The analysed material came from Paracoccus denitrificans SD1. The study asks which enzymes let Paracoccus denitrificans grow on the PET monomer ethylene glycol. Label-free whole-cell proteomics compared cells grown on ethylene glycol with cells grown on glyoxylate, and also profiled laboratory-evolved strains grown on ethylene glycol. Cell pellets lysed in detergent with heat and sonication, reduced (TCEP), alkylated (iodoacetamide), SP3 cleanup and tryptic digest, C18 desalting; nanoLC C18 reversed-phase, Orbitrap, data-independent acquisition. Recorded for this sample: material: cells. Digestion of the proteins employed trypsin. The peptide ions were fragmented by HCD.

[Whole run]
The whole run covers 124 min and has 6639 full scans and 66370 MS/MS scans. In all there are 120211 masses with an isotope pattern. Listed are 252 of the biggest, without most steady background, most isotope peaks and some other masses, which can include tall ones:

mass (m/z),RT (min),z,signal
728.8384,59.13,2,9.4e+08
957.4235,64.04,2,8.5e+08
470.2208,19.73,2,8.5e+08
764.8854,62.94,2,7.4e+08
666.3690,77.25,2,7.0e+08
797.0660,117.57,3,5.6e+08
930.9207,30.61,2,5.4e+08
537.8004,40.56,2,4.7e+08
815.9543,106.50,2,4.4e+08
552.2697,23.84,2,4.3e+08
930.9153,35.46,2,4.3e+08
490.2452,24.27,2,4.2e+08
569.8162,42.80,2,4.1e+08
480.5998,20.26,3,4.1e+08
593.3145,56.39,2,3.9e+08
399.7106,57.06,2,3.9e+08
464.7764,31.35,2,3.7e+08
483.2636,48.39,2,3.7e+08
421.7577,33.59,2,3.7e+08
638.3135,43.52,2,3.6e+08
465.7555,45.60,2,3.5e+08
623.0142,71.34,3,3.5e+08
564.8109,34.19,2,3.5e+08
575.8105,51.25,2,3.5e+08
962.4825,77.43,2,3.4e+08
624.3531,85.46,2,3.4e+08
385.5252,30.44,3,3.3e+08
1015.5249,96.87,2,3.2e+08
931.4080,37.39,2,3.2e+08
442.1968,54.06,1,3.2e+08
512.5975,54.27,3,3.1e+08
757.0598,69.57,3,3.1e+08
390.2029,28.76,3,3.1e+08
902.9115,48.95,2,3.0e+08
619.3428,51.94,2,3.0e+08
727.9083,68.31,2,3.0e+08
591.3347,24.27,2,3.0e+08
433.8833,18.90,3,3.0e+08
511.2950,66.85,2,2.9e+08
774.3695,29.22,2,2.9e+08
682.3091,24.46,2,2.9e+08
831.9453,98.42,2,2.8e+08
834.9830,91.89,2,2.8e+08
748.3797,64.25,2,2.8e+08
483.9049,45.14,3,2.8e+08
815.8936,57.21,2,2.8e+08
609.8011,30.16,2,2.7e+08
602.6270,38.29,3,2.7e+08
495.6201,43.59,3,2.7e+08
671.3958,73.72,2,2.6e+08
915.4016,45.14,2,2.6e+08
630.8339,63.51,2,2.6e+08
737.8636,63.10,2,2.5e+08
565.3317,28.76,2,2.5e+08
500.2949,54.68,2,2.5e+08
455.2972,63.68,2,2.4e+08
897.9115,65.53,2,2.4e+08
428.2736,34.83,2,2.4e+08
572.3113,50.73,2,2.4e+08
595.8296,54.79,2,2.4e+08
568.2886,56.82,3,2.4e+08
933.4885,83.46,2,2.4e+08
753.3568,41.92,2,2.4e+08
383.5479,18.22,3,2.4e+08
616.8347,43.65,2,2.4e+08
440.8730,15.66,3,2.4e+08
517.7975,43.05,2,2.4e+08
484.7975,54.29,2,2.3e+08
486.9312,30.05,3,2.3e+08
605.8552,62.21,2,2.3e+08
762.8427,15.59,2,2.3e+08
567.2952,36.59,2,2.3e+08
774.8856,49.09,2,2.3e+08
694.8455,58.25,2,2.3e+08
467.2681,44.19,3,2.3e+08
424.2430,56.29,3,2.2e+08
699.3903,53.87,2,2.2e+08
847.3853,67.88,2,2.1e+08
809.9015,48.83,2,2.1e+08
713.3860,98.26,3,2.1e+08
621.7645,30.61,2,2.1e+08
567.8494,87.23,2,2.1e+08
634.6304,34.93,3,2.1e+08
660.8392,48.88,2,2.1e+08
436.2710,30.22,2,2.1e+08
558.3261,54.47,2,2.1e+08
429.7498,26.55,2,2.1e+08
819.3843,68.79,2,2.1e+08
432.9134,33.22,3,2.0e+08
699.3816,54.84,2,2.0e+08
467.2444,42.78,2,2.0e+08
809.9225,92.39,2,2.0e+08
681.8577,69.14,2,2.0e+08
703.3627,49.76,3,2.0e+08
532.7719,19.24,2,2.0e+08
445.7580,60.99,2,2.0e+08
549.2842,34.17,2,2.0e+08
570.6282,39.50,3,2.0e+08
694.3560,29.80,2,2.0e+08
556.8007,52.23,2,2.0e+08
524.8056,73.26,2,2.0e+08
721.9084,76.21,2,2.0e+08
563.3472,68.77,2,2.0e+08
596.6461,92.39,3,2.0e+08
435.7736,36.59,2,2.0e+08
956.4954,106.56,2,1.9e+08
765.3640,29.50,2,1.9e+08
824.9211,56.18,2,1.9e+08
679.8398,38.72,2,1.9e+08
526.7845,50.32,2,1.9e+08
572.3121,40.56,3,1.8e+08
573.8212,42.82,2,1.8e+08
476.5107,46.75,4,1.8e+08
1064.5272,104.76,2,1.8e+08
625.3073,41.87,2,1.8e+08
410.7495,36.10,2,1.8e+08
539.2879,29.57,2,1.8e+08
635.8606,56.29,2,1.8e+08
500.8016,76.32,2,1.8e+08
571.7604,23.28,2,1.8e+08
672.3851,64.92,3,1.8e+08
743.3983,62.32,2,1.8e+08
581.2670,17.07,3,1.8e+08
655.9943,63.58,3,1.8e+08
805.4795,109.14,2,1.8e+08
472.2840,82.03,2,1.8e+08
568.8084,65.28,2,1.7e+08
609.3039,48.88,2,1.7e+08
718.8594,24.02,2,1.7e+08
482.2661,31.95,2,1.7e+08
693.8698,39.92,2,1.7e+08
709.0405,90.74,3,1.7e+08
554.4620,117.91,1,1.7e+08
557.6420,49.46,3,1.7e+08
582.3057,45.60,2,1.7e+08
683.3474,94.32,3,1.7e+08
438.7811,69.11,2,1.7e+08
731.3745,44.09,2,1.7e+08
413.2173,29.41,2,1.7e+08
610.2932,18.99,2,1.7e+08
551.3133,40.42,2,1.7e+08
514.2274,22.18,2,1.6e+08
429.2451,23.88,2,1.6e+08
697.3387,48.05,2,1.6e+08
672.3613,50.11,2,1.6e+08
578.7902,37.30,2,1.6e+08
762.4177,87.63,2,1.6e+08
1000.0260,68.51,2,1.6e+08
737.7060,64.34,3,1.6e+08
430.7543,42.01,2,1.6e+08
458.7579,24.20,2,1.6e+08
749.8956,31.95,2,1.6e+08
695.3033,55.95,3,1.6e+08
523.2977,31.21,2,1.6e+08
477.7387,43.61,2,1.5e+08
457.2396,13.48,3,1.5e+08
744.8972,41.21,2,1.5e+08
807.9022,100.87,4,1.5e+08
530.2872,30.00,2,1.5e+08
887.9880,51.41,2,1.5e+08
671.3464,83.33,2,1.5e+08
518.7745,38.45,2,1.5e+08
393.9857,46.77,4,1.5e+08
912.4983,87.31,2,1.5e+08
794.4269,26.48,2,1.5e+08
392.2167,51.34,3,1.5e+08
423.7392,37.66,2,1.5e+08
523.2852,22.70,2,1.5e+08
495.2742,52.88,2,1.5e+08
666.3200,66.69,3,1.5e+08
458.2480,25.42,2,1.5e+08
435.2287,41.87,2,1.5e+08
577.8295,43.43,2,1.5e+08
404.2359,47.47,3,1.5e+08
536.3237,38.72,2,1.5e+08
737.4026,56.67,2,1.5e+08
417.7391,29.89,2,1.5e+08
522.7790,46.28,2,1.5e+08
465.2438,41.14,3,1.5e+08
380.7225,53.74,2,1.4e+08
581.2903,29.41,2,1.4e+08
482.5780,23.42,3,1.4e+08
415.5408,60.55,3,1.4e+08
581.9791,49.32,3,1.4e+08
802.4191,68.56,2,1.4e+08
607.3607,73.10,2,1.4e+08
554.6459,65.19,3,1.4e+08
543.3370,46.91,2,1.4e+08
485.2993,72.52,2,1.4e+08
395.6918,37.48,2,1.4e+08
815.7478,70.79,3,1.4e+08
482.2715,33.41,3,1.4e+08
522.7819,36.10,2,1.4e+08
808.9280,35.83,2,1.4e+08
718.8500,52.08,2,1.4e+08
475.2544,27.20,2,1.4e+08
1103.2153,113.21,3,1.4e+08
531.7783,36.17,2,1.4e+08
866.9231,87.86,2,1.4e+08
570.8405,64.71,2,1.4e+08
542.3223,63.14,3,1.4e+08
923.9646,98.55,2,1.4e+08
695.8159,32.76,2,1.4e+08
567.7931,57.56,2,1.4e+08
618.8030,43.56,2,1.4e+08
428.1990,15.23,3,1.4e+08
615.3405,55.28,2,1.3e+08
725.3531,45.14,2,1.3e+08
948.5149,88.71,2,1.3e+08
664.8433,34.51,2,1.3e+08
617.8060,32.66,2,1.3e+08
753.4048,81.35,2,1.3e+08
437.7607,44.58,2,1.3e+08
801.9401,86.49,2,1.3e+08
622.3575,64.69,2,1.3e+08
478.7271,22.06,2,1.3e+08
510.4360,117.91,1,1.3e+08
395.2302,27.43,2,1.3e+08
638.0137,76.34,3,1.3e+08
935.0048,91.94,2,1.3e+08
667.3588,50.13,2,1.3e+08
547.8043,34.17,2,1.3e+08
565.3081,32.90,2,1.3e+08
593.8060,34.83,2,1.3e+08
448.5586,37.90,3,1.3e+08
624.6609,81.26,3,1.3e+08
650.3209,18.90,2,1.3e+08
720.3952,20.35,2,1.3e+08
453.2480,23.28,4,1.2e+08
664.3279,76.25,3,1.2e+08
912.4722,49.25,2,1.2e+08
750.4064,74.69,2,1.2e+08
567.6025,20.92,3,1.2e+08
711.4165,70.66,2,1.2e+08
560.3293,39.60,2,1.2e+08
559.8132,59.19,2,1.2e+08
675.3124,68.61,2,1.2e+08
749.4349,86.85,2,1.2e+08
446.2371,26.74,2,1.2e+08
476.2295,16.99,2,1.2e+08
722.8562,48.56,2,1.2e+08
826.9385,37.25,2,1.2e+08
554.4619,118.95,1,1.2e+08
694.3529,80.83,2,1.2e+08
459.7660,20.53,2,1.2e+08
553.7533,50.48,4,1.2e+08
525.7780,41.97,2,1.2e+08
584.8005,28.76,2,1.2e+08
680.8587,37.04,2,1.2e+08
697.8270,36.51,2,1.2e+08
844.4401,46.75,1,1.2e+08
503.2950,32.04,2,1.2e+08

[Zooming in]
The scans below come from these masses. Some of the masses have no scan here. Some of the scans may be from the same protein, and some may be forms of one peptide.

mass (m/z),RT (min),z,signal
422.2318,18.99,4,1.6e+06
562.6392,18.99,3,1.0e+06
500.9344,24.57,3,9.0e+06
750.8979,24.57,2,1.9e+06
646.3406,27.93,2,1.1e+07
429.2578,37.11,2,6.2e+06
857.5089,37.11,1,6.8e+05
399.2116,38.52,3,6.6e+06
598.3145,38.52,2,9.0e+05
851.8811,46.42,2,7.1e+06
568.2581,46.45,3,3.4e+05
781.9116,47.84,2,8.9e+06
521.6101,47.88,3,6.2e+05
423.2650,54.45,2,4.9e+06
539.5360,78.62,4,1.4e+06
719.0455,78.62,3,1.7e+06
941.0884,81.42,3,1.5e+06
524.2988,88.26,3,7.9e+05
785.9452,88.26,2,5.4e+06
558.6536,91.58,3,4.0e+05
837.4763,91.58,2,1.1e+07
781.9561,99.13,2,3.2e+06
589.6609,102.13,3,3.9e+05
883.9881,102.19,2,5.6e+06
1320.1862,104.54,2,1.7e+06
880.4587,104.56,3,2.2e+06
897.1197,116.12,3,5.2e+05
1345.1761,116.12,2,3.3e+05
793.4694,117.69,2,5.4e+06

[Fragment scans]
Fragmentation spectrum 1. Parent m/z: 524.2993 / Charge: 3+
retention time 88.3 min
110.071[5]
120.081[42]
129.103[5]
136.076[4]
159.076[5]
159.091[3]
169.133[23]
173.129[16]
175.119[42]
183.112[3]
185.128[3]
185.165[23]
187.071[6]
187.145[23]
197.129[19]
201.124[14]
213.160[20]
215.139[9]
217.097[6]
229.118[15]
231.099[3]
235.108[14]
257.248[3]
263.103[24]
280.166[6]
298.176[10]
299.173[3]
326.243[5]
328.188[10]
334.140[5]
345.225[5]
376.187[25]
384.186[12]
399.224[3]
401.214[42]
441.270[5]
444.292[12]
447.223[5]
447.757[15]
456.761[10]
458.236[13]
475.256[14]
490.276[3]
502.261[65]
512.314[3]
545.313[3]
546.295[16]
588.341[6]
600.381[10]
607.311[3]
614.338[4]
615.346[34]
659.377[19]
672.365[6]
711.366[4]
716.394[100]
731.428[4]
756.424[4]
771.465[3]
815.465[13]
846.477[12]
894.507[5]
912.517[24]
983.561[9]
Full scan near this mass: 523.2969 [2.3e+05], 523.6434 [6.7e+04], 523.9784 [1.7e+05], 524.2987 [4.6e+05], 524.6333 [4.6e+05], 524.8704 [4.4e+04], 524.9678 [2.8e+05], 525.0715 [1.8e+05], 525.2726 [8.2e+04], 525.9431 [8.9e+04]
Assignment: FDIVIAPVTITPER
Confidence: very high, 99%
Runners-up: nothing close
Interpreted peaks: imm F at 120.081, internal-PV-CO at 169.133, internal-VT-CO at 173.129, y1 at 175.119, internal-VT-H2O at 183.112, internal-IA at 185.128, internal-IV-CO at 185.165, internal-TI-CO at 187.145, internal-PV at 197.129, internal-VT at 201.124, internal-IV at 213.160, internal-TI at 215.139, internal-DI at 229.118, a2 at 235.108, b2 at 263.103, internal-PVT-H2O at 280.166, internal-PVT at 298.176, y5-H2O^2 at 299.173, internal-IVI at 326.243, internal-DIV at 328.188, b3 at 376.187, y3-NH3 at 384.186, y3 at 401.214, internal-DIVI at 441.270, y8-H2O^2 at 447.757, y8^2 at 456.761, b4 at 475.256, y4 at 502.261, b5 at 588.341, y5 at 615.346, b6 at 659.377, y6 at 716.394, b7 at 756.424, y7 at 815.465, y8-H2O at 894.507, y8 at 912.517, y9 at 983.561

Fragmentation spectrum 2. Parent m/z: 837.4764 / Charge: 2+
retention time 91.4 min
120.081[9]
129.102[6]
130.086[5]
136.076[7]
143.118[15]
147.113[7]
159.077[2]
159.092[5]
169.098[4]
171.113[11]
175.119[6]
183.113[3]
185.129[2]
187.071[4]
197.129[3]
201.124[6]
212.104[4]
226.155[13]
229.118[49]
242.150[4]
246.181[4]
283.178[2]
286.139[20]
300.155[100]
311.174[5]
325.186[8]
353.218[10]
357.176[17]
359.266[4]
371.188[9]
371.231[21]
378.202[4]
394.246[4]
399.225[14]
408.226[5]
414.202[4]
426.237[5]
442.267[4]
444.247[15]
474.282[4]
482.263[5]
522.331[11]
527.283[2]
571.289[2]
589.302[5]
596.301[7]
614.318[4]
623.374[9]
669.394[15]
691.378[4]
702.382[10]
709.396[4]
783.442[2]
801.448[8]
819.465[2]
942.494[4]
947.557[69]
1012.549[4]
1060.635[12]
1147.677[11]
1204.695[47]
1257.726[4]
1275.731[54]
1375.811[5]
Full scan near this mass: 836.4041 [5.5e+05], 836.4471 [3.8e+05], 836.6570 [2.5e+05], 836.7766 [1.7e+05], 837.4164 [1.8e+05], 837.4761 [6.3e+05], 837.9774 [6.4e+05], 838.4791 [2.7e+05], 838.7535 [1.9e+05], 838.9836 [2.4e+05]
Assignment: LDAVAGSLPNLTYLVK
Confidence: very high, 99%
Runners-up: nothing close
Interpreted peaks: y1-H2O at 129.102, y1-NH3 at 130.086, imm Y at 136.076, internal-AV-CO at 143.118, y1 at 147.113, internal-DA-CO at 159.077, internal-AV at 171.113, internal-DA at 187.071, a2 at 201.124, internal-PN at 212.104, b2 at 229.118, internal-AVA at 242.150, y2 at 246.181, internal-DAV at 286.139, b3 at 300.155, internal-LPN at 325.186, internal-DAVA at 357.176, y3 at 359.266, a4 at 371.231, internal-LTY at 378.202, b4 at 399.225, internal-PNLT at 426.237, y8^2 at 474.282, y4 at 522.331, b6 at 527.283, internal-PNLTY at 589.302, b7-H2O at 596.301, b7 at 614.318, y5 at 623.374, internal-PNLTYL at 702.382, b8-H2O at 709.396, y8 at 947.557, y9 at 1060.635, y10 at 1147.677, y11 at 1204.695, y12-H2O at 1257.726, y12 at 1275.731

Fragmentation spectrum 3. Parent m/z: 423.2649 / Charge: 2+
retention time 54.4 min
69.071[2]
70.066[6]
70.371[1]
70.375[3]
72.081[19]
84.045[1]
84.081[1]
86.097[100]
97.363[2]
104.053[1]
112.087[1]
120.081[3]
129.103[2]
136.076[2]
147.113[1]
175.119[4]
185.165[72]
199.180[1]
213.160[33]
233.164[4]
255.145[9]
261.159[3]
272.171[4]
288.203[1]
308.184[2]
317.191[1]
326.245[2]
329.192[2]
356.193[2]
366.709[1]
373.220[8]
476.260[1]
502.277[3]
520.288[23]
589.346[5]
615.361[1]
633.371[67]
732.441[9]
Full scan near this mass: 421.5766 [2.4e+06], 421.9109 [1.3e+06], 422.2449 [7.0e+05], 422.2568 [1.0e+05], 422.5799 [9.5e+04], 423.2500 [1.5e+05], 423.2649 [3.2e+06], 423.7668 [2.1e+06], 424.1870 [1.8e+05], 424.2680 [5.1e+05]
Assignment: IVLFTPR
Confidence: very high, 99%
Runners-up: nothing close
Interpreted peaks: imm P at 70.066, imm V at 72.081, imm L/I at 86.097, imm R-NH3 at 112.087, imm F at 120.081, y1 at 175.119, a2 at 185.165, b2 at 213.160, internal-LF-CO at 233.164, y2-NH3 at 255.145, internal-LF at 261.159, y2 at 272.171, y5-H2O^2 at 308.184, y5^2 at 317.191, b3 at 326.245, y3-NH3 at 356.193, y3 at 373.220, y4-H2O at 502.277, y4 at 520.288, y5-H2O at 615.361, y5 at 633.371, y6 at 732.441

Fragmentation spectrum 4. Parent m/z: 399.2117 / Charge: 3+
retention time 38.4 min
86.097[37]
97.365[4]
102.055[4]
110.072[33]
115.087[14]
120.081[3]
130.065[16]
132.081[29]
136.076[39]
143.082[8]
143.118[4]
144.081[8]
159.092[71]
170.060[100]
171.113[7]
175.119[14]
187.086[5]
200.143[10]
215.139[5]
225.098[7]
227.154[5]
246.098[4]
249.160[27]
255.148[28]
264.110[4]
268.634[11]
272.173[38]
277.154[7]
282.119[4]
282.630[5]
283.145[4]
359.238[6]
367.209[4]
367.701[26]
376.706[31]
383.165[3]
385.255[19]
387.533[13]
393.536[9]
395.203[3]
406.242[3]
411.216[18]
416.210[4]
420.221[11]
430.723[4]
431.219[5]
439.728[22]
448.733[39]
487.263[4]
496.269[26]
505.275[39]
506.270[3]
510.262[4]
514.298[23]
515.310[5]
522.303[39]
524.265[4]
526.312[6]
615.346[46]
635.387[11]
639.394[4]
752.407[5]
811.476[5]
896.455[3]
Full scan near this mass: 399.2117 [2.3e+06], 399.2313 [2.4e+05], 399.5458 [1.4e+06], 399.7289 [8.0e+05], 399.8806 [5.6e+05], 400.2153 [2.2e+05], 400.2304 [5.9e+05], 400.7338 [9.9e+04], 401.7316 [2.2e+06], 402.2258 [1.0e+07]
Assignment: WLGSHTELPR
Confidence: very high, 99%
Runners-up: nothing close
Interpreted peaks: imm L/I at 86.097, imm E at 102.055, imm H at 110.072, internal-LG-CO at 143.118, imm W at 159.092, internal-LG at 171.113, y1 at 175.119, internal-SH at 225.098, y2-NH3 at 255.148, internal-GSH-H2O at 264.110, y2 at 272.173, internal-GSH at 282.119, y6-H2O^2 at 367.701, y6^2 at 376.706, internal-GSHT at 383.165, y3 at 385.255, prec-NH3^3 at 393.536, internal-LGSH at 395.203, y7-H2O^2 at 411.216, y7^2 at 420.221, y8-H2O^2 at 439.728, y8^2 at 448.733, y9-H2O^2 at 496.269, y9^2 at 505.275, y4 at 514.298, y5 at 615.346, y6 at 752.407, y8 at 896.455

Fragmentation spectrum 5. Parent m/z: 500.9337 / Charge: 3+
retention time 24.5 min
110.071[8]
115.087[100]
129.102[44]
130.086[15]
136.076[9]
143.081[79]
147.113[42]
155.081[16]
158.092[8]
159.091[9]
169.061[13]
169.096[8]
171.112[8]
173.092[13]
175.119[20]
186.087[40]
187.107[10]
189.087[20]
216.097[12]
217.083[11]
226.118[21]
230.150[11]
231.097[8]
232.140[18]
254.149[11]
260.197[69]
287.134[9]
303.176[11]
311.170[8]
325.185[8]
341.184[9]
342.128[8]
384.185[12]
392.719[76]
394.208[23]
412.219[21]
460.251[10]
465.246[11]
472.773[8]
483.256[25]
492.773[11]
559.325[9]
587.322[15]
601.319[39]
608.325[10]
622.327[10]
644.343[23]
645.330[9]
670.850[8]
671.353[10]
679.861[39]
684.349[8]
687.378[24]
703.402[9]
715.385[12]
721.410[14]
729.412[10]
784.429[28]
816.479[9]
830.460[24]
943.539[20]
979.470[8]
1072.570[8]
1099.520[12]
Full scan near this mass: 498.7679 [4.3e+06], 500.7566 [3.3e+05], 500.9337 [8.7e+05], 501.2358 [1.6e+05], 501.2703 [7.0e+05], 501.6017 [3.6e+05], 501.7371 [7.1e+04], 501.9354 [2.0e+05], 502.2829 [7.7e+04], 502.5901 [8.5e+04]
Assignment: AAANTELTKPEDIK
Confidence: very high, 99%
Runners-up: nothing close
Interpreted peaks: a2 at 115.087, y1-H2O at 129.102, y1-NH3 at 130.086, b2 at 143.081, y1 at 147.113, internal-AN-CO at 158.092, internal-AN at 186.087, internal-NT at 216.097, internal-TK at 230.150, internal-TE at 231.097, y2 at 260.197, internal-ANT at 287.134, internal-PED at 342.128, y10^2 at 587.322, y5 at 601.319, y11^2 at 644.343, y12-H2O^2 at 670.850, y12-NH3^2 at 671.353, y12^2 at 679.861, y13^2 at 715.385, y6 at 729.412, y7 at 830.460, y8 at 943.539

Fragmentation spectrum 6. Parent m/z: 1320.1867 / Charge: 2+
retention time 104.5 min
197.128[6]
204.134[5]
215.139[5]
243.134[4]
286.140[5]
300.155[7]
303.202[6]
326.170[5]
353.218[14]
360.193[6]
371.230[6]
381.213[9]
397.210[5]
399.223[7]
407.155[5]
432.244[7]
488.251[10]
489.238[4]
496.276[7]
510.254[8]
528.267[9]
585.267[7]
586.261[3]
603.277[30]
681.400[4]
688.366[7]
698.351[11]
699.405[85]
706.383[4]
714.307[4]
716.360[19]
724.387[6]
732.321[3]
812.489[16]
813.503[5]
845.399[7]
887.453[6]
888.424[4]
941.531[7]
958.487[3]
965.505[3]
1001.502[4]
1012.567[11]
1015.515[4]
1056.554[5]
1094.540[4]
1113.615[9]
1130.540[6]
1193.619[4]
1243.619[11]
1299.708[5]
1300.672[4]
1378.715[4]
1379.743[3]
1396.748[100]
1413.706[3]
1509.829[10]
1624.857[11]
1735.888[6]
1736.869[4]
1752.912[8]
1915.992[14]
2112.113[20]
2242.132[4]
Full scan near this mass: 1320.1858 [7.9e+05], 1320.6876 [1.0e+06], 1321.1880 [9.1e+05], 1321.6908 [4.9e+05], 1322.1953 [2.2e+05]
Assignment: EIGVEPVYQDIPWTAELPGLEVGK
Confidence: very high, 99%
Runners-up: nothing close
Interpreted peaks: internal-PV at 197.128, y2 at 204.134, a2 at 215.139, b2 at 243.134, internal-GVE at 286.140, b3 at 300.155, y3 at 303.202, internal-VEP at 326.170, internal-PVY at 360.193, a4 at 371.230, b4-H2O at 381.213, internal-ELPG at 397.210, b4 at 399.223, internal-YQD at 407.155, y4 at 432.244, internal-PVYQ at 488.251, internal-PGLEV at 496.276, b5-H2O at 510.254, b5 at 528.267, internal-PWTAE at 585.267, internal-PVYQD at 603.277, y7-H2O at 681.400, internal-PWTAEL at 698.351, y7 at 699.405, b7-H2O at 706.383, internal-PVYQDI at 716.360, b7 at 724.387, y8 at 812.489, b8 at 887.453, y9 at 941.531, y17^2 at 958.487, y10 at 1012.567, b9 at 1015.515, y19^2 at 1056.554, y11 at 1113.615, b10 at 1130.540, b11 at 1243.619, y13 at 1396.748, y14 at 1509.829, y15 at 1624.857, y16-NH3 at 1735.888, y16 at 1752.912, y17 at 1915.992, y19 at 2112.113

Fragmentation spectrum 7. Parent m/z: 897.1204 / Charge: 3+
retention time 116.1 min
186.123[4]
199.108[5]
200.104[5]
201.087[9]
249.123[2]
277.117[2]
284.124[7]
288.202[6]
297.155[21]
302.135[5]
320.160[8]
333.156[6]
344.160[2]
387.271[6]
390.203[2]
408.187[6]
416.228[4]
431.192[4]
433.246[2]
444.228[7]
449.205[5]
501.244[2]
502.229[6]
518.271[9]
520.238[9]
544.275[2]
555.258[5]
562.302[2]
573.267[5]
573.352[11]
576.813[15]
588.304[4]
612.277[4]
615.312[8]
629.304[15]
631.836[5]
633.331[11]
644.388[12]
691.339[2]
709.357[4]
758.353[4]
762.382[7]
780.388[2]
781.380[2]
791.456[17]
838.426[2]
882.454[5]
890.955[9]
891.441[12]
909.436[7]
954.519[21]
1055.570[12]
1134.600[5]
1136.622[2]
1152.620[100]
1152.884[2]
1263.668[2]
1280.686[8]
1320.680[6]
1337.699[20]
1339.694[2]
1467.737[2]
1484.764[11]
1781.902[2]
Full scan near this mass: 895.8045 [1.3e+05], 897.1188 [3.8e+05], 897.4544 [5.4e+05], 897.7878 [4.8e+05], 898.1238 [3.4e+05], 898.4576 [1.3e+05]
Assignment: AETFALFEPAQFGQPTYFAWVLR
Confidence: very high, 99%
Runners-up: nothing close
Interpreted peaks: internal-PT at 199.108, internal-AQ at 200.104, b2 at 201.087, internal-TF at 249.123, internal-FE at 277.117, b3-H2O at 284.124, y2 at 288.202, internal-PAQ at 297.155, b3 at 302.135, internal-TFA at 320.160, internal-QFG at 333.156, y3 at 387.271, internal-LFE at 390.203, b4-H2O at 431.192, internal-TFAL at 433.246, b4 at 449.205, internal-PAQFG at 501.244, b5-H2O at 502.229, b5 at 520.238, y4 at 573.352, y9^2 at 576.813, b6-H2O at 615.312, internal-PAQFGQ at 629.304, y10-H2O^2 at 631.836, b6 at 633.331, y5 at 644.388, b7-H2O at 762.382, b7 at 780.388, y6 at 791.456, y15-NH3^2 at 882.454, y15^2 at 890.955, prec-NH3^3 at 891.441, b8 at 909.436, y7 at 954.519, y8 at 1055.570, y9-H2O at 1134.600, y9 at 1152.620, y10-NH3 at 1263.668, y10 at 1280.686, y11-NH3 at 1320.680, y11 at 1337.699, y12-NH3 at 1467.737, y12 at 1484.764

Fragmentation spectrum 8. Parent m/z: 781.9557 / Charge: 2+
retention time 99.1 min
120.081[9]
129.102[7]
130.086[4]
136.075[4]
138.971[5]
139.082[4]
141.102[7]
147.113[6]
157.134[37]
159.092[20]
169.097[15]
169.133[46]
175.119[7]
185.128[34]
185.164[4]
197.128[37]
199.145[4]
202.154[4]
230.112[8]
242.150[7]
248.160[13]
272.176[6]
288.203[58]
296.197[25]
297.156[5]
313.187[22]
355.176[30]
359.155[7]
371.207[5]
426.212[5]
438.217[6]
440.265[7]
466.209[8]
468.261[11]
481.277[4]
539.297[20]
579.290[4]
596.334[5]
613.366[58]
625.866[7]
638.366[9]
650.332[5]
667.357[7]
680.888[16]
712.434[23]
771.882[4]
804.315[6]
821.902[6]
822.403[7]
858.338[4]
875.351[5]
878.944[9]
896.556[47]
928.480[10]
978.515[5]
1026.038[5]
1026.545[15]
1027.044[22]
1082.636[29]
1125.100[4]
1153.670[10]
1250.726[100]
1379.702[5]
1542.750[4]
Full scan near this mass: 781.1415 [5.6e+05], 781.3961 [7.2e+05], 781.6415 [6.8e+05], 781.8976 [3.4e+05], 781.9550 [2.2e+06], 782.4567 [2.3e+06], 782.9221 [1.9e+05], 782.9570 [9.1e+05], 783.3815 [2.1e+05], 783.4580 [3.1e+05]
Assignment: ALQPAWIAVPLDLR
Confidence: very high, 99%
Runners-up: nothing close
Interpreted peaks: internal-PA-CO at 141.102, a2 at 157.134, imm W at 159.092, internal-PA at 169.097, internal-VP-CO at 169.133, y1 at 175.119, b2 at 185.128, internal-VP at 197.128, internal-LQ at 242.150, y2 at 288.203, internal-QPA at 297.156, b3 at 313.187, internal-PAW at 355.176, internal-AWI at 371.207, y8-NH3^2 at 440.265, internal-PAWI at 468.261, b5 at 481.277, internal-PAWIA at 539.297, y5-NH3 at 596.334, y5 at 613.366, y11^2 at 625.866, internal-PAWIAV at 638.366, b6-NH3 at 650.332, b6 at 667.357, y12-H2O^2 at 680.888, y6 at 712.434, y8 at 896.556, y9 at 1082.636, y10 at 1153.670, y11 at 1250.726

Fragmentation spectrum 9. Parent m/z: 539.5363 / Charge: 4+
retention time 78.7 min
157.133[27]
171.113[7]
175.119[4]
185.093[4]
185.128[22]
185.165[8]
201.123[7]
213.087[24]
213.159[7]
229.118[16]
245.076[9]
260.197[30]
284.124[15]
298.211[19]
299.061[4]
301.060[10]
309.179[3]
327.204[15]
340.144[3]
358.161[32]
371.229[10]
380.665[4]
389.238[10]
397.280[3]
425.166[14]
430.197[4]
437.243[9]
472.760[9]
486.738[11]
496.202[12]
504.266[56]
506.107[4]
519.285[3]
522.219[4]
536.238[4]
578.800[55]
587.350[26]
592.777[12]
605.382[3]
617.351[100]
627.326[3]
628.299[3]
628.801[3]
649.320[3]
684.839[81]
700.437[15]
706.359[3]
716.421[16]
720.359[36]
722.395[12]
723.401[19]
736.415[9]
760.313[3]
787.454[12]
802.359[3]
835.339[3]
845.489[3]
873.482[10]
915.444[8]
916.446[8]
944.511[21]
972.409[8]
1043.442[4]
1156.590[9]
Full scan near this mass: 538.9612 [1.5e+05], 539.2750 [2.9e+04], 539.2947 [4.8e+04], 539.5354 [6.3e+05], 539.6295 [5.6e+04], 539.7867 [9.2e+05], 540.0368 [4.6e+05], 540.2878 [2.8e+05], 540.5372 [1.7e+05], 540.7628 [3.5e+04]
Assignment: ALLVHAMHAPDPDAVLDEIK
Confidence: very high, 99%
Runners-up: nothing close
Interpreted peaks: a2 at 157.133, internal-AV at 171.113, internal-PD-CO at 185.093, b2 at 185.128, internal-LV-CO at 185.165, internal-LD-CO at 201.123, internal-PD at 213.087, internal-LV at 213.159, internal-LD at 229.118, internal-DE at 245.076, y2 at 260.197, internal-APD at 284.124, b3 at 298.211, y5^2 at 309.179, internal-HAM at 340.144, internal-LDE at 358.161, y3-H2O at 371.229, y3 at 389.238, b4 at 397.280, internal-PDPD at 425.166, b8^2 at 437.243, b9^2 at 472.760, internal-PDPDA at 496.202, y4 at 504.266, b11^2 at 578.800, b6 at 605.382, y5 at 617.351, b12^2 at 627.326, b13^2 at 684.839, y6 at 716.421, b14^2 at 720.359, b7 at 736.415, y7 at 787.454, b8 at 873.482, b9 at 944.511, b11 at 1156.590

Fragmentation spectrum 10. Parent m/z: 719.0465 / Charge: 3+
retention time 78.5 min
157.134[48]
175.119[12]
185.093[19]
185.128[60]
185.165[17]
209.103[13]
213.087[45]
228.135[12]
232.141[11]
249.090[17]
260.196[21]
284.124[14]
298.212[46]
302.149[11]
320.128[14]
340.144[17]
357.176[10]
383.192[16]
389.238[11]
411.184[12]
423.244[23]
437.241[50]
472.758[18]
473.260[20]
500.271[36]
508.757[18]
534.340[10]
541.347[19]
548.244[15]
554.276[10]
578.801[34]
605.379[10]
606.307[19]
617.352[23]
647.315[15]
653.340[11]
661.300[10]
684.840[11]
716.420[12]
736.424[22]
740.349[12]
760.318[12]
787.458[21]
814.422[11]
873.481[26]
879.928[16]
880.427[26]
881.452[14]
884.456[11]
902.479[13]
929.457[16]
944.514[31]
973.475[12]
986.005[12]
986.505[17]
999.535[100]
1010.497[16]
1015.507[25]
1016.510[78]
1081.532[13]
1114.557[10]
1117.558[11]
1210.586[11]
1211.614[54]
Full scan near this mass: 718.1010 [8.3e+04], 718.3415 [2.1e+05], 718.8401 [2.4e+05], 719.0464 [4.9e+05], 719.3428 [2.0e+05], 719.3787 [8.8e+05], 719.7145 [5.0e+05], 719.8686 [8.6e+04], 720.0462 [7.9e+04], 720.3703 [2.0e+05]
The same neutral mass as scan 9, in a different charge state and at about the same time. The peaks in common include scan 9's b9^2, b11^2, b13^2, y2, y3, y5, y6 and y7.
Assignment: ALLVHAMHAPDPDAVLDEIK
Confidence: very high, 99%
Runners-up: nothing close
Interpreted peaks: a2 at 157.134, internal-PD-CO at 185.093, b2 at 185.128, internal-HA at 209.103, internal-PD at 213.087, y2 at 260.196, internal-APD at 284.124, b3 at 298.212, internal-HAM at 340.144, internal-PDAV at 383.192, y3 at 389.238, internal-AMHA at 411.184, b8^2 at 437.241, b9^2 at 472.758, b9^2 M+1 at 473.260, y9^2 at 500.271, b5 at 534.340, b11^2 at 578.801, b6 at 605.379, y11^2 at 606.307, y5 at 617.352, b13^2 at 684.840, y6 at 716.420, b7 at 736.424, y7 at 787.458, b8 at 873.481, y16^2 at 879.928, y16^2 M+1 at 880.427, y8 at 902.479, y17^2 at 929.457, b9 at 944.514, y18^2 at 986.005, y18^2 M+1 at 986.505, y9 at 999.535, y10 at 1114.557, y11 at 1211.614
Likely interfering peptide: LNEAEEVVTMFR (2+), giving y1 at 175.119, b2 at 228.135, b3 at 357.176, y4 at 554.276, y5 at 653.340, y7 at 881.452, y8 at 1010.497, y9 at 1081.532

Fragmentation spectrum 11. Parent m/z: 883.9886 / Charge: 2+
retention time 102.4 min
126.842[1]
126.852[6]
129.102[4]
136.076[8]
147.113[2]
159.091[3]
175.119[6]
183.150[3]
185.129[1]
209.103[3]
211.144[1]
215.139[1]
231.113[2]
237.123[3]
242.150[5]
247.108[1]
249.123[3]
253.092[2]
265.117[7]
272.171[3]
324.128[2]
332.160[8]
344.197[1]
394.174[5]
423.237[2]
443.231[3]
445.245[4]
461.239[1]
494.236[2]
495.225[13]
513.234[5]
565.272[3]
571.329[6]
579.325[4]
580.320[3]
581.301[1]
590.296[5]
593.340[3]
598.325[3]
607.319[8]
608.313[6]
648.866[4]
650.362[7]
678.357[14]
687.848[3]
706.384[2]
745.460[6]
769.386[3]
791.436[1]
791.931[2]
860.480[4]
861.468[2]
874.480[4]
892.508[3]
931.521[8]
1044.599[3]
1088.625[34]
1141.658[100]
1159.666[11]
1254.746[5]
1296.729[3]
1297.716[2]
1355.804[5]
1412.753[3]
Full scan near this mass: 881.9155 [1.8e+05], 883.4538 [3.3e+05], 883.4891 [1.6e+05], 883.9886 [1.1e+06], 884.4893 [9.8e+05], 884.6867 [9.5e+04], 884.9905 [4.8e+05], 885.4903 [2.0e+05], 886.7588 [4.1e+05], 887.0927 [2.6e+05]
Assignment: YTFTLPIADATVSLVR
Confidence: very high, 99%
Runners-up: nothing close
Interpreted peaks: imm Y at 136.076, y1 at 175.119, internal-LP-CO at 183.150, internal-IA at 185.129, internal-LP at 211.144, internal-TL at 215.139, internal-TF-H2O at 231.113, a2 at 237.123, b2-H2O at 247.108, internal-TF at 249.123, b2 at 265.117, b3-H2O at 394.174, b4-H2O at 495.225, b4 at 513.234, y11^2 at 571.329, b5-H2O at 608.313, y7 at 745.460, y8 at 860.480, y9 at 931.521, y10 at 1044.599, y11 at 1141.658, y12 at 1254.746, y13 at 1355.804

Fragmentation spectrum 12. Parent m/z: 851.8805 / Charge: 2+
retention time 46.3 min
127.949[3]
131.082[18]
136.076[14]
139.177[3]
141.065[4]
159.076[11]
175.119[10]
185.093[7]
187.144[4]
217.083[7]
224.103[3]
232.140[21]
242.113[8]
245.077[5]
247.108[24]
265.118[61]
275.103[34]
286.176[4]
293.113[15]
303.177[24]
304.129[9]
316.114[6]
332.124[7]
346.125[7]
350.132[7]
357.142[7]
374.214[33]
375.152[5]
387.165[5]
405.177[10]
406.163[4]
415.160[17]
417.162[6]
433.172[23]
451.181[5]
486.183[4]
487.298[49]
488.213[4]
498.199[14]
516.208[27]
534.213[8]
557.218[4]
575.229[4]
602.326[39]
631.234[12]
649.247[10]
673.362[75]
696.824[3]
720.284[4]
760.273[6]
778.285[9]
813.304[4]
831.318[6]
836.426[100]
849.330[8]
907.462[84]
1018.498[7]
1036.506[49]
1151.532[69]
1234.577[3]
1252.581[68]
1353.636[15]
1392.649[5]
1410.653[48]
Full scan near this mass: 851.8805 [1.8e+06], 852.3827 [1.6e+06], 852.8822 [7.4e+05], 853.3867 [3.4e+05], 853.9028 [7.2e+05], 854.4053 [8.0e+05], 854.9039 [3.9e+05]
Assignment: EYGTTDEAYADLAAGR
Confidence: very high, 99%
Runners-up: nothing close
Interpreted peaks: internal-GT-CO at 131.082, imm Y at 136.076, internal-GT-H2O at 141.065, internal-GT at 159.076, y1 at 175.119, internal-TD at 217.083, y2 at 232.140, internal-DE at 245.077, a2 at 265.118, b2-H2O at 275.103, b2 at 293.113, y3 at 303.177, internal-DEA at 316.114, b3-H2O at 332.124, internal-TDE at 346.125, b3 at 350.132, y4 at 374.214, internal-GTTD at 375.152, internal-TDEA at 417.162, b4-H2O at 433.172, b4 at 451.181, y5 at 487.298, y6 at 602.326, b6-H2O at 649.247, y7 at 673.362, y14-H2O^2 at 696.824, b7-H2O at 778.285, y8 at 836.426, b8-H2O at 849.330, y9 at 907.462, y10-H2O at 1018.498, y10 at 1036.506, y11 at 1151.532, y12-H2O at 1234.577, y12 at 1252.581, y13 at 1353.636, y14-H2O at 1392.649, y14 at 1410.653

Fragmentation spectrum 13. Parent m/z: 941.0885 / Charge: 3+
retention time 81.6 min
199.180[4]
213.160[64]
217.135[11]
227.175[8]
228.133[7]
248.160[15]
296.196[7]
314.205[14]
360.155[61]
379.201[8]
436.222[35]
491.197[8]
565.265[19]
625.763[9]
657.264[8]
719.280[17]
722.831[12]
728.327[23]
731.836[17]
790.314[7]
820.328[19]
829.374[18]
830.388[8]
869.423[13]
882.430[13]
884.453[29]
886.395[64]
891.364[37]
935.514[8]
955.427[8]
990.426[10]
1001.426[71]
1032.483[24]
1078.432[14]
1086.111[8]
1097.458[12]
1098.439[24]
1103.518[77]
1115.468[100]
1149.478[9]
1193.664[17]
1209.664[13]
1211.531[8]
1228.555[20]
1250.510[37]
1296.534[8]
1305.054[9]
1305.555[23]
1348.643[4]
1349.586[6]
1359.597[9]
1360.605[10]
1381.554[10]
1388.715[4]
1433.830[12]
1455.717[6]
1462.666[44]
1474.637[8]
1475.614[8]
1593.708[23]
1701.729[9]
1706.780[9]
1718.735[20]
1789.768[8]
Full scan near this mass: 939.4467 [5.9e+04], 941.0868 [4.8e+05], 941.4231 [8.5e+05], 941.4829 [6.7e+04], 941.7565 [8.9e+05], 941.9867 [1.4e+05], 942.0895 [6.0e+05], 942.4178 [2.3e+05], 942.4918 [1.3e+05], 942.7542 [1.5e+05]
Assignment: IVTATDMHYAPFDMLNN(deam)GTYEGMTK
Confidence: very high, 99%
Runners-up: nothing close
Interpreted peaks: b2 at 213.160, internal-LN at 228.133, y2 at 248.160, b3-H2O at 296.196, b3 at 314.205, internal-PFD at 360.155, y3 at 379.201, y4 at 436.222, internal-PFDM at 491.197, y5 at 565.265, b13-H2O^2 at 722.831, y6 at 728.327, b13^2 at 731.836, y7 at 829.374, b8 at 869.423, y8 at 886.395, y9 at 1001.426, b9 at 1032.483, y10-H2O at 1097.458, y10-NH3 at 1098.439, b10 at 1103.518, y10 at 1115.468, y11-NH3 at 1211.531, y11 at 1228.555, y23-NH3^2 at 1296.534, y23^2 at 1305.054, y23^2 M+1 at 1305.555, y12 at 1359.597, y12 M+1 at 1360.605, b13 at 1462.666, b14 at 1593.708, b15 at 1706.780, y15 at 1718.735, y16 at 1789.768

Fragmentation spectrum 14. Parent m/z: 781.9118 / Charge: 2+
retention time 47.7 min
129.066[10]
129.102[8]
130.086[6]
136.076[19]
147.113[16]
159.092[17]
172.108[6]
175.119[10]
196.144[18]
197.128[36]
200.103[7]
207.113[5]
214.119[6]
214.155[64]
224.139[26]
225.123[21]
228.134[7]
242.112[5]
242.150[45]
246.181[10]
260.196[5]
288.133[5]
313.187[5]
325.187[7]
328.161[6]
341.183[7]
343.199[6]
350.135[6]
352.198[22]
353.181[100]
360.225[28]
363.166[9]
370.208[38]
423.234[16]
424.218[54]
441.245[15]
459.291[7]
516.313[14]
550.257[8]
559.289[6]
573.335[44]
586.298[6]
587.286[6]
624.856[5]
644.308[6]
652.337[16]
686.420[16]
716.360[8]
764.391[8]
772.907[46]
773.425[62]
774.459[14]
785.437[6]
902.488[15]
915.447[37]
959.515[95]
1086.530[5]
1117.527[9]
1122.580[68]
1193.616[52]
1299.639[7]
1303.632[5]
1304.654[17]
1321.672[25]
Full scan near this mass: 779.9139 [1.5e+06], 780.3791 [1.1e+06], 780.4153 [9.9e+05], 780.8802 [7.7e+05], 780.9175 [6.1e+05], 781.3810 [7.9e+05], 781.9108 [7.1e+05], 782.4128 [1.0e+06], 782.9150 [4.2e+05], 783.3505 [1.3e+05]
Assignment: QLQAYGESLGGVNVK
Confidence: very high, 99%
Runners-up: nothing close
Interpreted peaks: y1-H2O at 129.102, y1-NH3 at 130.086, imm Y at 136.076, y1 at 147.113, internal-QA-CO at 172.108, internal-QA at 200.103, internal-VN at 214.119, a2 at 214.155, b2-H2O at 224.139, b2-NH3 at 225.123, internal-LGG at 228.134, b2 at 242.150, y2 at 246.181, internal-LQA at 313.187, internal-GGVN at 328.161, y3-NH3 at 343.199, internal-YGE at 350.135, b3-H2O at 352.198, b3-NH3 at 353.181, y3 at 360.225, internal-QAY at 363.166, b3 at 370.208, b4-H2O at 423.234, b4-NH3 at 424.218, b4 at 441.245, y4 at 459.291, y5 at 516.313, y6 at 573.335, b5-H2O at 586.298, b5-NH3 at 587.286, b6-NH3 at 644.308, y13-H2O^2 at 652.337, y7 at 686.420, prec-H2O^2 at 772.907, y9 at 902.488, y10 at 959.515, b11-H2O at 1086.530, y11 at 1122.580, y12 at 1193.616, b13-H2O at 1299.639, y13-NH3 at 1304.654, y13 at 1321.672

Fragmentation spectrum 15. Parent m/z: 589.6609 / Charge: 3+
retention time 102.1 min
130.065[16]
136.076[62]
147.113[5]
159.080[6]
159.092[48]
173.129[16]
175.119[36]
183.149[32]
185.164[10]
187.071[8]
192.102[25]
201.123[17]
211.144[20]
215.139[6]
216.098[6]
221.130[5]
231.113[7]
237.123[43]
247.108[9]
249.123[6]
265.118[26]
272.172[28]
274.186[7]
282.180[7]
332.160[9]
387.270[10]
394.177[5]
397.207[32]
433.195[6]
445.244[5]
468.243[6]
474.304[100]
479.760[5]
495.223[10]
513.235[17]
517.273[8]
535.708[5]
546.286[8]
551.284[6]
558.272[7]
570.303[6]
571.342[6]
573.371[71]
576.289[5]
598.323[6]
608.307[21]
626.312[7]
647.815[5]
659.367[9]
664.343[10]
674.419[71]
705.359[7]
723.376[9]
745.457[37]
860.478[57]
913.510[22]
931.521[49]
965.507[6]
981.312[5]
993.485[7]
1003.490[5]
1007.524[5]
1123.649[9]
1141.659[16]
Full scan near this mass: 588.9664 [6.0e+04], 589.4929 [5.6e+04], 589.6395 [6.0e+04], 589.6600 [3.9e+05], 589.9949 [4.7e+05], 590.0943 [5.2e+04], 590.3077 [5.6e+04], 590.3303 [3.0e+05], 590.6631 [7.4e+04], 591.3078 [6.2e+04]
The same neutral mass as scan 11, in a different charge state and at about the same time. The peaks in common include that scan's b2, b4, y1, y7, y8, y9 and y11.
Assignment: YTFTLPIADATVSLVR
Confidence: very high, 99%
Runners-up: nothing close
Interpreted peaks: imm Y at 136.076, internal-TV-CO at 173.129, y1 at 175.119, internal-LP-CO at 183.149, internal-AD at 187.071, internal-TV at 201.123, internal-LP at 211.144, internal-TL at 215.139, internal-TF-CO at 221.130, internal-TF-H2O at 231.113, a2 at 237.123, b2-H2O at 247.108, internal-TF at 249.123, b2 at 265.118, y2 at 274.186, internal-PIA at 282.180, y3 at 387.270, b3-H2O at 394.177, internal-PIAD at 397.207, internal-PIADA at 468.243, y4 at 474.304, b4-H2O at 495.223, b4 at 513.235, y5 at 573.371, a5 at 598.323, b5-H2O at 608.307, b5 at 626.312, y6 at 674.419, b6-H2O at 705.359, b6 at 723.376, y7 at 745.457, y8 at 860.478, y9-H2O at 913.510, y9 at 931.521, y11-H2O at 1123.649, y11 at 1141.659

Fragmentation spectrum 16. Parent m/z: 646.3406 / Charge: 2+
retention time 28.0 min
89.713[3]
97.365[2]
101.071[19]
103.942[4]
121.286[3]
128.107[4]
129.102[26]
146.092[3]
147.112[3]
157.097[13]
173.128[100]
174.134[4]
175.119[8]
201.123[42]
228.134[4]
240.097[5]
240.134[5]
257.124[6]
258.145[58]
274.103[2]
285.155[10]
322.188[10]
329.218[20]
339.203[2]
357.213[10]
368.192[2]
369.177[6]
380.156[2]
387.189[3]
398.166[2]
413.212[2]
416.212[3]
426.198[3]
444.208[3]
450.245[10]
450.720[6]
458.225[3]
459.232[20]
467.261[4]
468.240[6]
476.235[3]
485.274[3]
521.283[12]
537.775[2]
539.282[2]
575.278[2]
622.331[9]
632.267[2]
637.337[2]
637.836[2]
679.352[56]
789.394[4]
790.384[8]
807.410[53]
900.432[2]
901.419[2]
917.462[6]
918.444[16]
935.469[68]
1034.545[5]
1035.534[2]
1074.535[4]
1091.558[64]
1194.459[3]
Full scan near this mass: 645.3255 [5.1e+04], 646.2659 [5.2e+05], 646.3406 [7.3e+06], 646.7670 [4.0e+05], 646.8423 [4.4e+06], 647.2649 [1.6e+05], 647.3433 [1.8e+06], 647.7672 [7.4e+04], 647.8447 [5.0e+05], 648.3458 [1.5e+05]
Assignment: TVGVQQGTAQFR
Confidence: very high, 99%
Runners-up: nothing close
Interpreted peaks: imm Q at 101.071, internal-VG-CO at 129.102, internal-VG at 157.097, a2 at 173.128, a2 M+1 at 174.134, y1 at 175.119, b2 at 201.123, internal-VQ at 228.134, b3-H2O at 240.134, internal-QQ at 257.124, b3 at 258.145, internal-GVQ at 285.155, y2 at 322.188, a4 at 329.218, b4-H2O at 339.203, b4 at 357.213, internal-GVQQ at 413.212, y3 at 450.245, y8-H2O^2 at 459.232, b5-H2O at 467.261, y8^2 at 468.240, b5 at 485.274, y4 at 521.283, y10-NH3^2 at 537.775, y5 at 622.331, prec-H2O^2 at 637.337, prec-H2O^2 M+1 at 637.836, y6 at 679.352, y7-H2O at 789.394, y7-NH3 at 790.384, y7 at 807.410, y8-H2O at 917.462, y8-NH3 at 918.444, y8 at 935.469, y9 at 1034.545, y10-NH3 at 1074.535, y10 at 1091.558

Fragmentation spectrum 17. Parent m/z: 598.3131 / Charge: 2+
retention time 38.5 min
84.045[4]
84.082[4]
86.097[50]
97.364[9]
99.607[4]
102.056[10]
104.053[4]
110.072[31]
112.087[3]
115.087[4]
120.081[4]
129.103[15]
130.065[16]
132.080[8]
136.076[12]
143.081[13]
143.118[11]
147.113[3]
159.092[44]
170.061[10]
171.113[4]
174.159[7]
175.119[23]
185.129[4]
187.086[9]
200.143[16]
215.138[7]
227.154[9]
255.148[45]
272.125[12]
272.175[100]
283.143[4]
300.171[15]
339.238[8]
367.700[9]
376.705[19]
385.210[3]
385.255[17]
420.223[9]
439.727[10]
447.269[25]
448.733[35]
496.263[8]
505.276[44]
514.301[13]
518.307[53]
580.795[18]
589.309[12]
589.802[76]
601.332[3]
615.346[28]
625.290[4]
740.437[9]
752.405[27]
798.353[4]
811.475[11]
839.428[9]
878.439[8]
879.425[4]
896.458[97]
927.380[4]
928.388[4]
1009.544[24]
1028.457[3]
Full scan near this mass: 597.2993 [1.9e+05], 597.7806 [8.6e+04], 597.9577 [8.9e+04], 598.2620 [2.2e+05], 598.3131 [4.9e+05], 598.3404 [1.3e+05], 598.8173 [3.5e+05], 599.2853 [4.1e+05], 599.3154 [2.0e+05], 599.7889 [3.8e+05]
Same neutral mass as scan 4, in a different charge state and at about the same time. Recurring here: scan 4's y4, y5, y6, y6^2, y7^2, y8, y8^2 and y9^2.
Assignment: WLGSHTELPR
Confidence: very high, 99%
Runners-up: nothing close
Interpreted peaks: imm E-H2O at 84.045, imm L/I at 86.097, imm E at 102.056, imm H at 110.072, imm R-NH3 at 112.087, internal-LG-CO at 143.118, imm W at 159.092, internal-LG at 171.113, y1 at 175.119, y2-NH3 at 255.148, y2 at 272.175, b2 at 300.171, y6-H2O^2 at 367.700, y6^2 at 376.705, y3 at 385.255, y7^2 at 420.223, y8-H2O^2 at 439.727, y8^2 at 448.733, y9^2 at 505.276, y4 at 514.301, prec-H2O^2 at 589.309, prec-NH3^2 at 589.802, y5 at 615.346, y6 at 752.405, y8-NH3 at 879.425, y8 at 896.458, y9 at 1009.544

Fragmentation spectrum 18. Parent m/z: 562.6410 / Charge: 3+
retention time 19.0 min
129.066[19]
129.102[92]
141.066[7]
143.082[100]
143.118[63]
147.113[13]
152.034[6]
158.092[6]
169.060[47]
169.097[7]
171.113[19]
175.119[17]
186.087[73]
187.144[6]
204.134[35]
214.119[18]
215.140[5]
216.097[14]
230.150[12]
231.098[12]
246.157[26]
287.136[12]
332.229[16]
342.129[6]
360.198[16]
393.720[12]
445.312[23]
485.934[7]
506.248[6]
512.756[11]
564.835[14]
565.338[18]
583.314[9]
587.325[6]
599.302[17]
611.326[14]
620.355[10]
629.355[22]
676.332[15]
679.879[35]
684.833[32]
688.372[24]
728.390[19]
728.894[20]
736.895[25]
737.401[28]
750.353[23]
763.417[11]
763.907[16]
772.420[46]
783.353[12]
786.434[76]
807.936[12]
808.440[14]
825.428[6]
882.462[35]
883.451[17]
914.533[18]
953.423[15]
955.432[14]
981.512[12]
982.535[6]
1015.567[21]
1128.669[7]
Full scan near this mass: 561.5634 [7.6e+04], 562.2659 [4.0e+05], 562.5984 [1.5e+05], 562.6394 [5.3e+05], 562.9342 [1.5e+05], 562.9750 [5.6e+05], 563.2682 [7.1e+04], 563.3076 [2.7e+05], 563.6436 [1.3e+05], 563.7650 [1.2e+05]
Against scan 5, the neutral mass is about 185.12 Da heavier. The peaks in common include that scan's b2 and y1. Shifted by that mass: that scan's y2 to 445.312 (y4 here), y5 to 786.434 (y7 here), y6 to 914.533 (y8 here), y7 to 1015.567 (y9 here), y8 to 1128.669 (y10 here).
Assignment: AAANTELTKPEDIKGK
Confidence: very high, 99%
Runners-up: nothing close
Interpreted peaks: y1-H2O at 129.102, b2 at 143.082, y1 at 147.113, internal-LT-CO at 187.144, y2 at 204.134, b3 at 214.119, internal-LT at 215.140, internal-NT at 216.097, internal-TK at 230.150, internal-TE at 231.098, internal-ANT at 287.136, y3 at 332.229, internal-PED at 342.129, y7^2 at 393.720, y4 at 445.312, y10^2 at 564.835, y10^2 M+1 at 565.338, y11-H2O^2 at 620.355, y11^2 at 629.355, y12^2 at 679.879, y13-NH3^2 at 728.390, y13-NH3^2 M+1 at 728.894, y13^2 at 736.895, y13^2 M+1 at 737.401, y14-H2O^2 at 763.417, y14-NH3^2 at 763.907, y14^2 at 772.420, y7 at 786.434, y15^2 at 807.936, y15^2 M+1 at 808.440, b9-H2O at 882.462, b9-NH3 at 883.451, y8 at 914.533, y9 at 1015.567, y10 at 1128.669
Likely interfering peptide: GQMGNSEVGHTNIGAGR (3+), giving y1 at 175.119, b2 at 186.087, y4 at 360.198, y6 at 587.325, y7 at 688.372, y8 at 825.428

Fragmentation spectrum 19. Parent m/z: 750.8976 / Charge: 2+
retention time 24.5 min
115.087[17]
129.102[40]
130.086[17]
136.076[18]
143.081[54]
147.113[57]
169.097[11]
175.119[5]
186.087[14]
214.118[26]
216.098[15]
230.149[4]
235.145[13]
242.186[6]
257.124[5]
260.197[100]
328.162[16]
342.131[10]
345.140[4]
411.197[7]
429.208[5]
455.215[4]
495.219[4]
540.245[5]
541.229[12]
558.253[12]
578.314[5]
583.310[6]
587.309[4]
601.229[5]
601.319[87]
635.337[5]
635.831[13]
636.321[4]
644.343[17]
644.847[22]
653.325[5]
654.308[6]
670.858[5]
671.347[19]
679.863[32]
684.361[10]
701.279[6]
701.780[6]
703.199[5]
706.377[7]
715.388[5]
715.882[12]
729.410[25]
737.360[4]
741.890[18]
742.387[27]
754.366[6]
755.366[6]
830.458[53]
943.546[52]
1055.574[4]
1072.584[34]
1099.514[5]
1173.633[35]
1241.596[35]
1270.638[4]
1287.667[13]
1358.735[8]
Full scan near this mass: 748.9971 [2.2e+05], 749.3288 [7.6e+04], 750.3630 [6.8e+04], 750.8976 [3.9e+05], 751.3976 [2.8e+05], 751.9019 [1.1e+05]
Same neutral mass as scan 5, at another charge and at about the same time. Shared peaks include scan 5's y2, y5, y6, y7, y8, y11^2, y12^2 and y13^2.
Assignment: AAANTELTKPEDIK
Confidence: very high, 99%
Runners-up: nothing close
Interpreted peaks: a2 at 115.087, y1-H2O at 129.102, y1-NH3 at 130.086, b2 at 143.081, y1 at 147.113, internal-AN at 186.087, b3 at 214.118, internal-NT at 216.098, internal-TK at 230.149, y2-H2O at 242.186, internal-AAN at 257.124, y2 at 260.197, b4 at 328.162, internal-PED at 342.131, internal-NTE at 345.140, b5-H2O at 411.197, b5 at 429.208, internal-PEDI at 455.215, b6-H2O at 540.245, b6-NH3 at 541.229, b6 at 558.253, y10-H2O^2 at 578.314, y5-H2O at 583.310, y5 at 601.319, y11-H2O^2 at 635.337, y11-NH3^2 at 635.831, y11^2 at 644.343, y11^2 M+1 at 644.847, b7-H2O at 653.325, b7-NH3 at 654.308, y12-H2O^2 at 670.858, b7 at 671.347, y12^2 at 679.863, y13-H2O^2 at 706.377, y13^2 at 715.388, y6 at 729.410, prec-H2O^2 at 741.890, prec-NH3^2 at 742.387, b8-H2O at 754.366, b8-NH3 at 755.366, y7 at 830.458, y8 at 943.546, y9-NH3 at 1055.574, y9 at 1072.584, y10 at 1173.633, b12 at 1241.596, y11-NH3 at 1270.638, y11 at 1287.667, y12 at 1358.735

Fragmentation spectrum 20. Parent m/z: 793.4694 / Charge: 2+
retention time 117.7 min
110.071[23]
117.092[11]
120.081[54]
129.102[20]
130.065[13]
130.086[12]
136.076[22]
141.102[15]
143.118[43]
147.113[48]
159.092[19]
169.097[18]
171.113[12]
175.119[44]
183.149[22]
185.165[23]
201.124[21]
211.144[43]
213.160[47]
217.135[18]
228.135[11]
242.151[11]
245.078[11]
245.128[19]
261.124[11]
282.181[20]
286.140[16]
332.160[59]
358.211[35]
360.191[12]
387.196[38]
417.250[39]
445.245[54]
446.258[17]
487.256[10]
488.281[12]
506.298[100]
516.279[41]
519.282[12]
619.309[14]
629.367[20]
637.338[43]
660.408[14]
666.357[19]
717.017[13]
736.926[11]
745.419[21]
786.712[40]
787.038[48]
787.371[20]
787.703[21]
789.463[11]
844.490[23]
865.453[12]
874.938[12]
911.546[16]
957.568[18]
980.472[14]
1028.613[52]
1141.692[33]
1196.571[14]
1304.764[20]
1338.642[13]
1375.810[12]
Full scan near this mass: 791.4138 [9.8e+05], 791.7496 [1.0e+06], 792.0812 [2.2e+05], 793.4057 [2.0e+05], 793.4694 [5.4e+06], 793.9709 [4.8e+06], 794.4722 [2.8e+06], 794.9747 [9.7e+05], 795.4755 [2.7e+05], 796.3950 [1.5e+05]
Assignment: IPAYLAIVLWDIAK
Confidence: very high, 99%
Runners-up: nothing close
Interpreted peaks: y1-H2O at 129.102, y1-NH3 at 130.086, imm Y at 136.076, y1 at 147.113, imm W at 159.092, a2 at 183.149, y2-NH3 at 201.124, b2 at 211.144, b3 at 282.181, internal-PAY at 332.160, a4 at 417.250, b4 at 445.245, y4 at 446.258, y9-NH3^2 at 506.298, internal-PAYLA at 516.279, b6 at 629.367, y13^2 at 736.926, y6 at 745.419, y7 at 844.490, y8 at 957.568, y9 at 1028.613, y10 at 1141.692, y11 at 1304.764, y12 at 1375.810

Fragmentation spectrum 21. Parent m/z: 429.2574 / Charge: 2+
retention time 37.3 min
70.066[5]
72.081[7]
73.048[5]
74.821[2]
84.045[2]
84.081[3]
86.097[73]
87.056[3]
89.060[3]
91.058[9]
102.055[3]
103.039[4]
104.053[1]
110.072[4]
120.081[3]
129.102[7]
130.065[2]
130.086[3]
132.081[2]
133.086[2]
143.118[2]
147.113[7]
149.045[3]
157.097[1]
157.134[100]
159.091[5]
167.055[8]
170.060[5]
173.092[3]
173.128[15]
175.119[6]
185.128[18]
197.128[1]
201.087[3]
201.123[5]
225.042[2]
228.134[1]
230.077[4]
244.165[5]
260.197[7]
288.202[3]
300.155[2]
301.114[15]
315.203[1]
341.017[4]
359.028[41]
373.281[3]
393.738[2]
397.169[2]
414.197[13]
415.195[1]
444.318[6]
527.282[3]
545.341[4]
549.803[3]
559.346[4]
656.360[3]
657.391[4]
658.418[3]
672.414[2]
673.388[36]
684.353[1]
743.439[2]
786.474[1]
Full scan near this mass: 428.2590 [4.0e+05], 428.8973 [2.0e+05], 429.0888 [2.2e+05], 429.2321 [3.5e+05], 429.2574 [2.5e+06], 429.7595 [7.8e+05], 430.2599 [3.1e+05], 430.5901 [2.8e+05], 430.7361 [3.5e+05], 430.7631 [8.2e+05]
Assignment: AINDALLK
Confidence: very high, 99%
Runners-up: nothing close
Interpreted peaks: imm K-NH3 at 84.081, imm L/I at 86.097, imm N at 87.056, y1-H2O at 129.102, y1-NH3 at 130.086, y1 at 147.113, a2 at 157.134, b2 at 185.128, internal-IN at 228.134, internal-ND at 230.077, y2 at 260.197, internal-DAL at 300.155, internal-NDA at 301.114, y3 at 373.281, y7^2 at 393.738, b4-NH3 at 397.169, b4 at 414.197, y4 at 444.318, y5 at 559.346, y6-NH3 at 656.360, y6 at 673.388, y7 at 786.474

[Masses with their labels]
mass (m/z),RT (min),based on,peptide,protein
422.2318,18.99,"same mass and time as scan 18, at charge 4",AAANTELTKPEDIKGK,"Amino acid ABC transporter substrate-binding protein, PAAT family (A1AZY4)"
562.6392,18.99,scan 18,AAANTELTKPEDIKGK,"Amino acid ABC transporter substrate-binding protein, PAAT family (A1AZY4)"
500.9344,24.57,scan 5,AAANTELTKPEDIK,"Amino acid ABC transporter substrate-binding protein, PAAT family (A1AZY4)"
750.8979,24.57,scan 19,AAANTELTKPEDIK,"Amino acid ABC transporter substrate-binding protein, PAAT family (A1AZY4)"
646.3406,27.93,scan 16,TVGVQQGTAQFR,"Amino acid ABC transporter substrate-binding protein, PAAT family (A1AZY4)"
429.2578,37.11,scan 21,AINDALLK,"Amino acid ABC transporter substrate-binding protein, PAAT family (A1AZY4)"
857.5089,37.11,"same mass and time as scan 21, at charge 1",AINDALLK,"Amino acid ABC transporter substrate-binding protein, PAAT family (A1AZY4)"
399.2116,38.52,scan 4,WLGSHTELPR,"Amino acid ABC transporter substrate-binding protein, PAAT family (A1AZY4)"
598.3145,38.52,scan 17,WLGSHTELPR,"Amino acid ABC transporter substrate-binding protein, PAAT family (A1AZY4)"
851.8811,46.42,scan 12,EYGTTDEAYADLAAGR,"Amino acid ABC transporter substrate-binding protein, PAAT family (A1AZY4)"
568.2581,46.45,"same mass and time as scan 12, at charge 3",EYGTTDEAYADLAAGR,"Amino acid ABC transporter substrate-binding protein, PAAT family (A1AZY4)"
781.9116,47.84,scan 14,QLQAYGESLGGVNVK,"Amino acid ABC transporter substrate-binding protein, PAAT family (A1AZY4)"
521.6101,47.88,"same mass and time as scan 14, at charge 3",QLQAYGESLGGVNVK,"Amino acid ABC transporter substrate-binding protein, PAAT family (A1AZY4)"
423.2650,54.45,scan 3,IVLFTPR,"Multisubunit potassium/proton antiporter, PhaE subunit (A1AZW8)"
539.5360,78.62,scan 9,ALLVHAMHAPDPDAVLDEIK,"Multisubunit potassium/proton antiporter, PhaE subunit (A1AZW8)"
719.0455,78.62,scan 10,ALLVHAMHAPDPDAVLDEIK,"Multisubunit potassium/proton antiporter, PhaE subunit (A1AZW8)"
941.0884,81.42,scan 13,IVTATDMHYAPFDMLNN(deam)GTYEGMTK,"Amino acid ABC transporter substrate-binding protein, PAAT family (A1AZY4)"
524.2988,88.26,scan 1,FDIVIAPVTITPER,"Amino acid ABC transporter substrate-binding protein, PAAT family (A1AZY4)"
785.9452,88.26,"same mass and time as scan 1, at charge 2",FDIVIAPVTITPER,"Amino acid ABC transporter substrate-binding protein, PAAT family (A1AZY4)"
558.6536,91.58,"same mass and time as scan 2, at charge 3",LDAVAGSLPNLTYLVK,"Amino acid ABC transporter substrate-binding protein, PAAT family (A1AZY4)"
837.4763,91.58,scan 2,LDAVAGSLPNLTYLVK,"Amino acid ABC transporter substrate-binding protein, PAAT family (A1AZY4)"
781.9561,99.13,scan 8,ALQPAWIAVPLDLR,"Multisubunit potassium/proton antiporter, PhaE subunit (A1AZW8)"
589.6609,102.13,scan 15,YTFTLPIADATVSLVR,"Amino acid ABC transporter substrate-binding protein, PAAT family (A1AZY4)"
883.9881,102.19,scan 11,YTFTLPIADATVSLVR,"Amino acid ABC transporter substrate-binding protein, PAAT family (A1AZY4)"
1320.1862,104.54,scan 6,EIGVEPVYQDIPWTAELPGLEVGK,"Amino acid ABC transporter substrate-binding protein, PAAT family (A1AZY4)"
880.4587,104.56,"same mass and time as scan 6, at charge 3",EIGVEPVYQDIPWTAELPGLEVGK,"Amino acid ABC transporter substrate-binding protein, PAAT family (A1AZY4)"
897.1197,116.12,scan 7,AETFALFEPAQFGQPTYFAWVLR,"Amino acid ABC transporter substrate-binding protein, PAAT family (A1AZY4)"
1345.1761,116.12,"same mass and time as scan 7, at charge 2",AETFALFEPAQFGQPTYFAWVLR,"Amino acid ABC transporter substrate-binding protein, PAAT family (A1AZY4)"
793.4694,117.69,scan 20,IPAYLAIVLWDIAK,"Multisubunit potassium/proton antiporter, PhaE subunit (A1AZW8)"

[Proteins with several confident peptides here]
- Scans 1, 2, 4, 5, 6, 7, 11, 12, 13, 14, 15, 16, 17, 18, 19 and 21: 13 peptides of Amino acid ABC transporter substrate-binding protein, PAAT family (Pden_0716, A1AZY4). These scans cover residues 37-61, 70-107, 111-201, 204-226, 237-244 and 258-267 of its 272 residues.
- Scans 3, 8, 9, 10 and 20: 4 peptides of Multisubunit potassium/proton antiporter, PhaE subunit (Pden_0700, A1AZW8). These scans cover residues 61-74, 82-88, 90-103 and 132-151 of its 163 residues.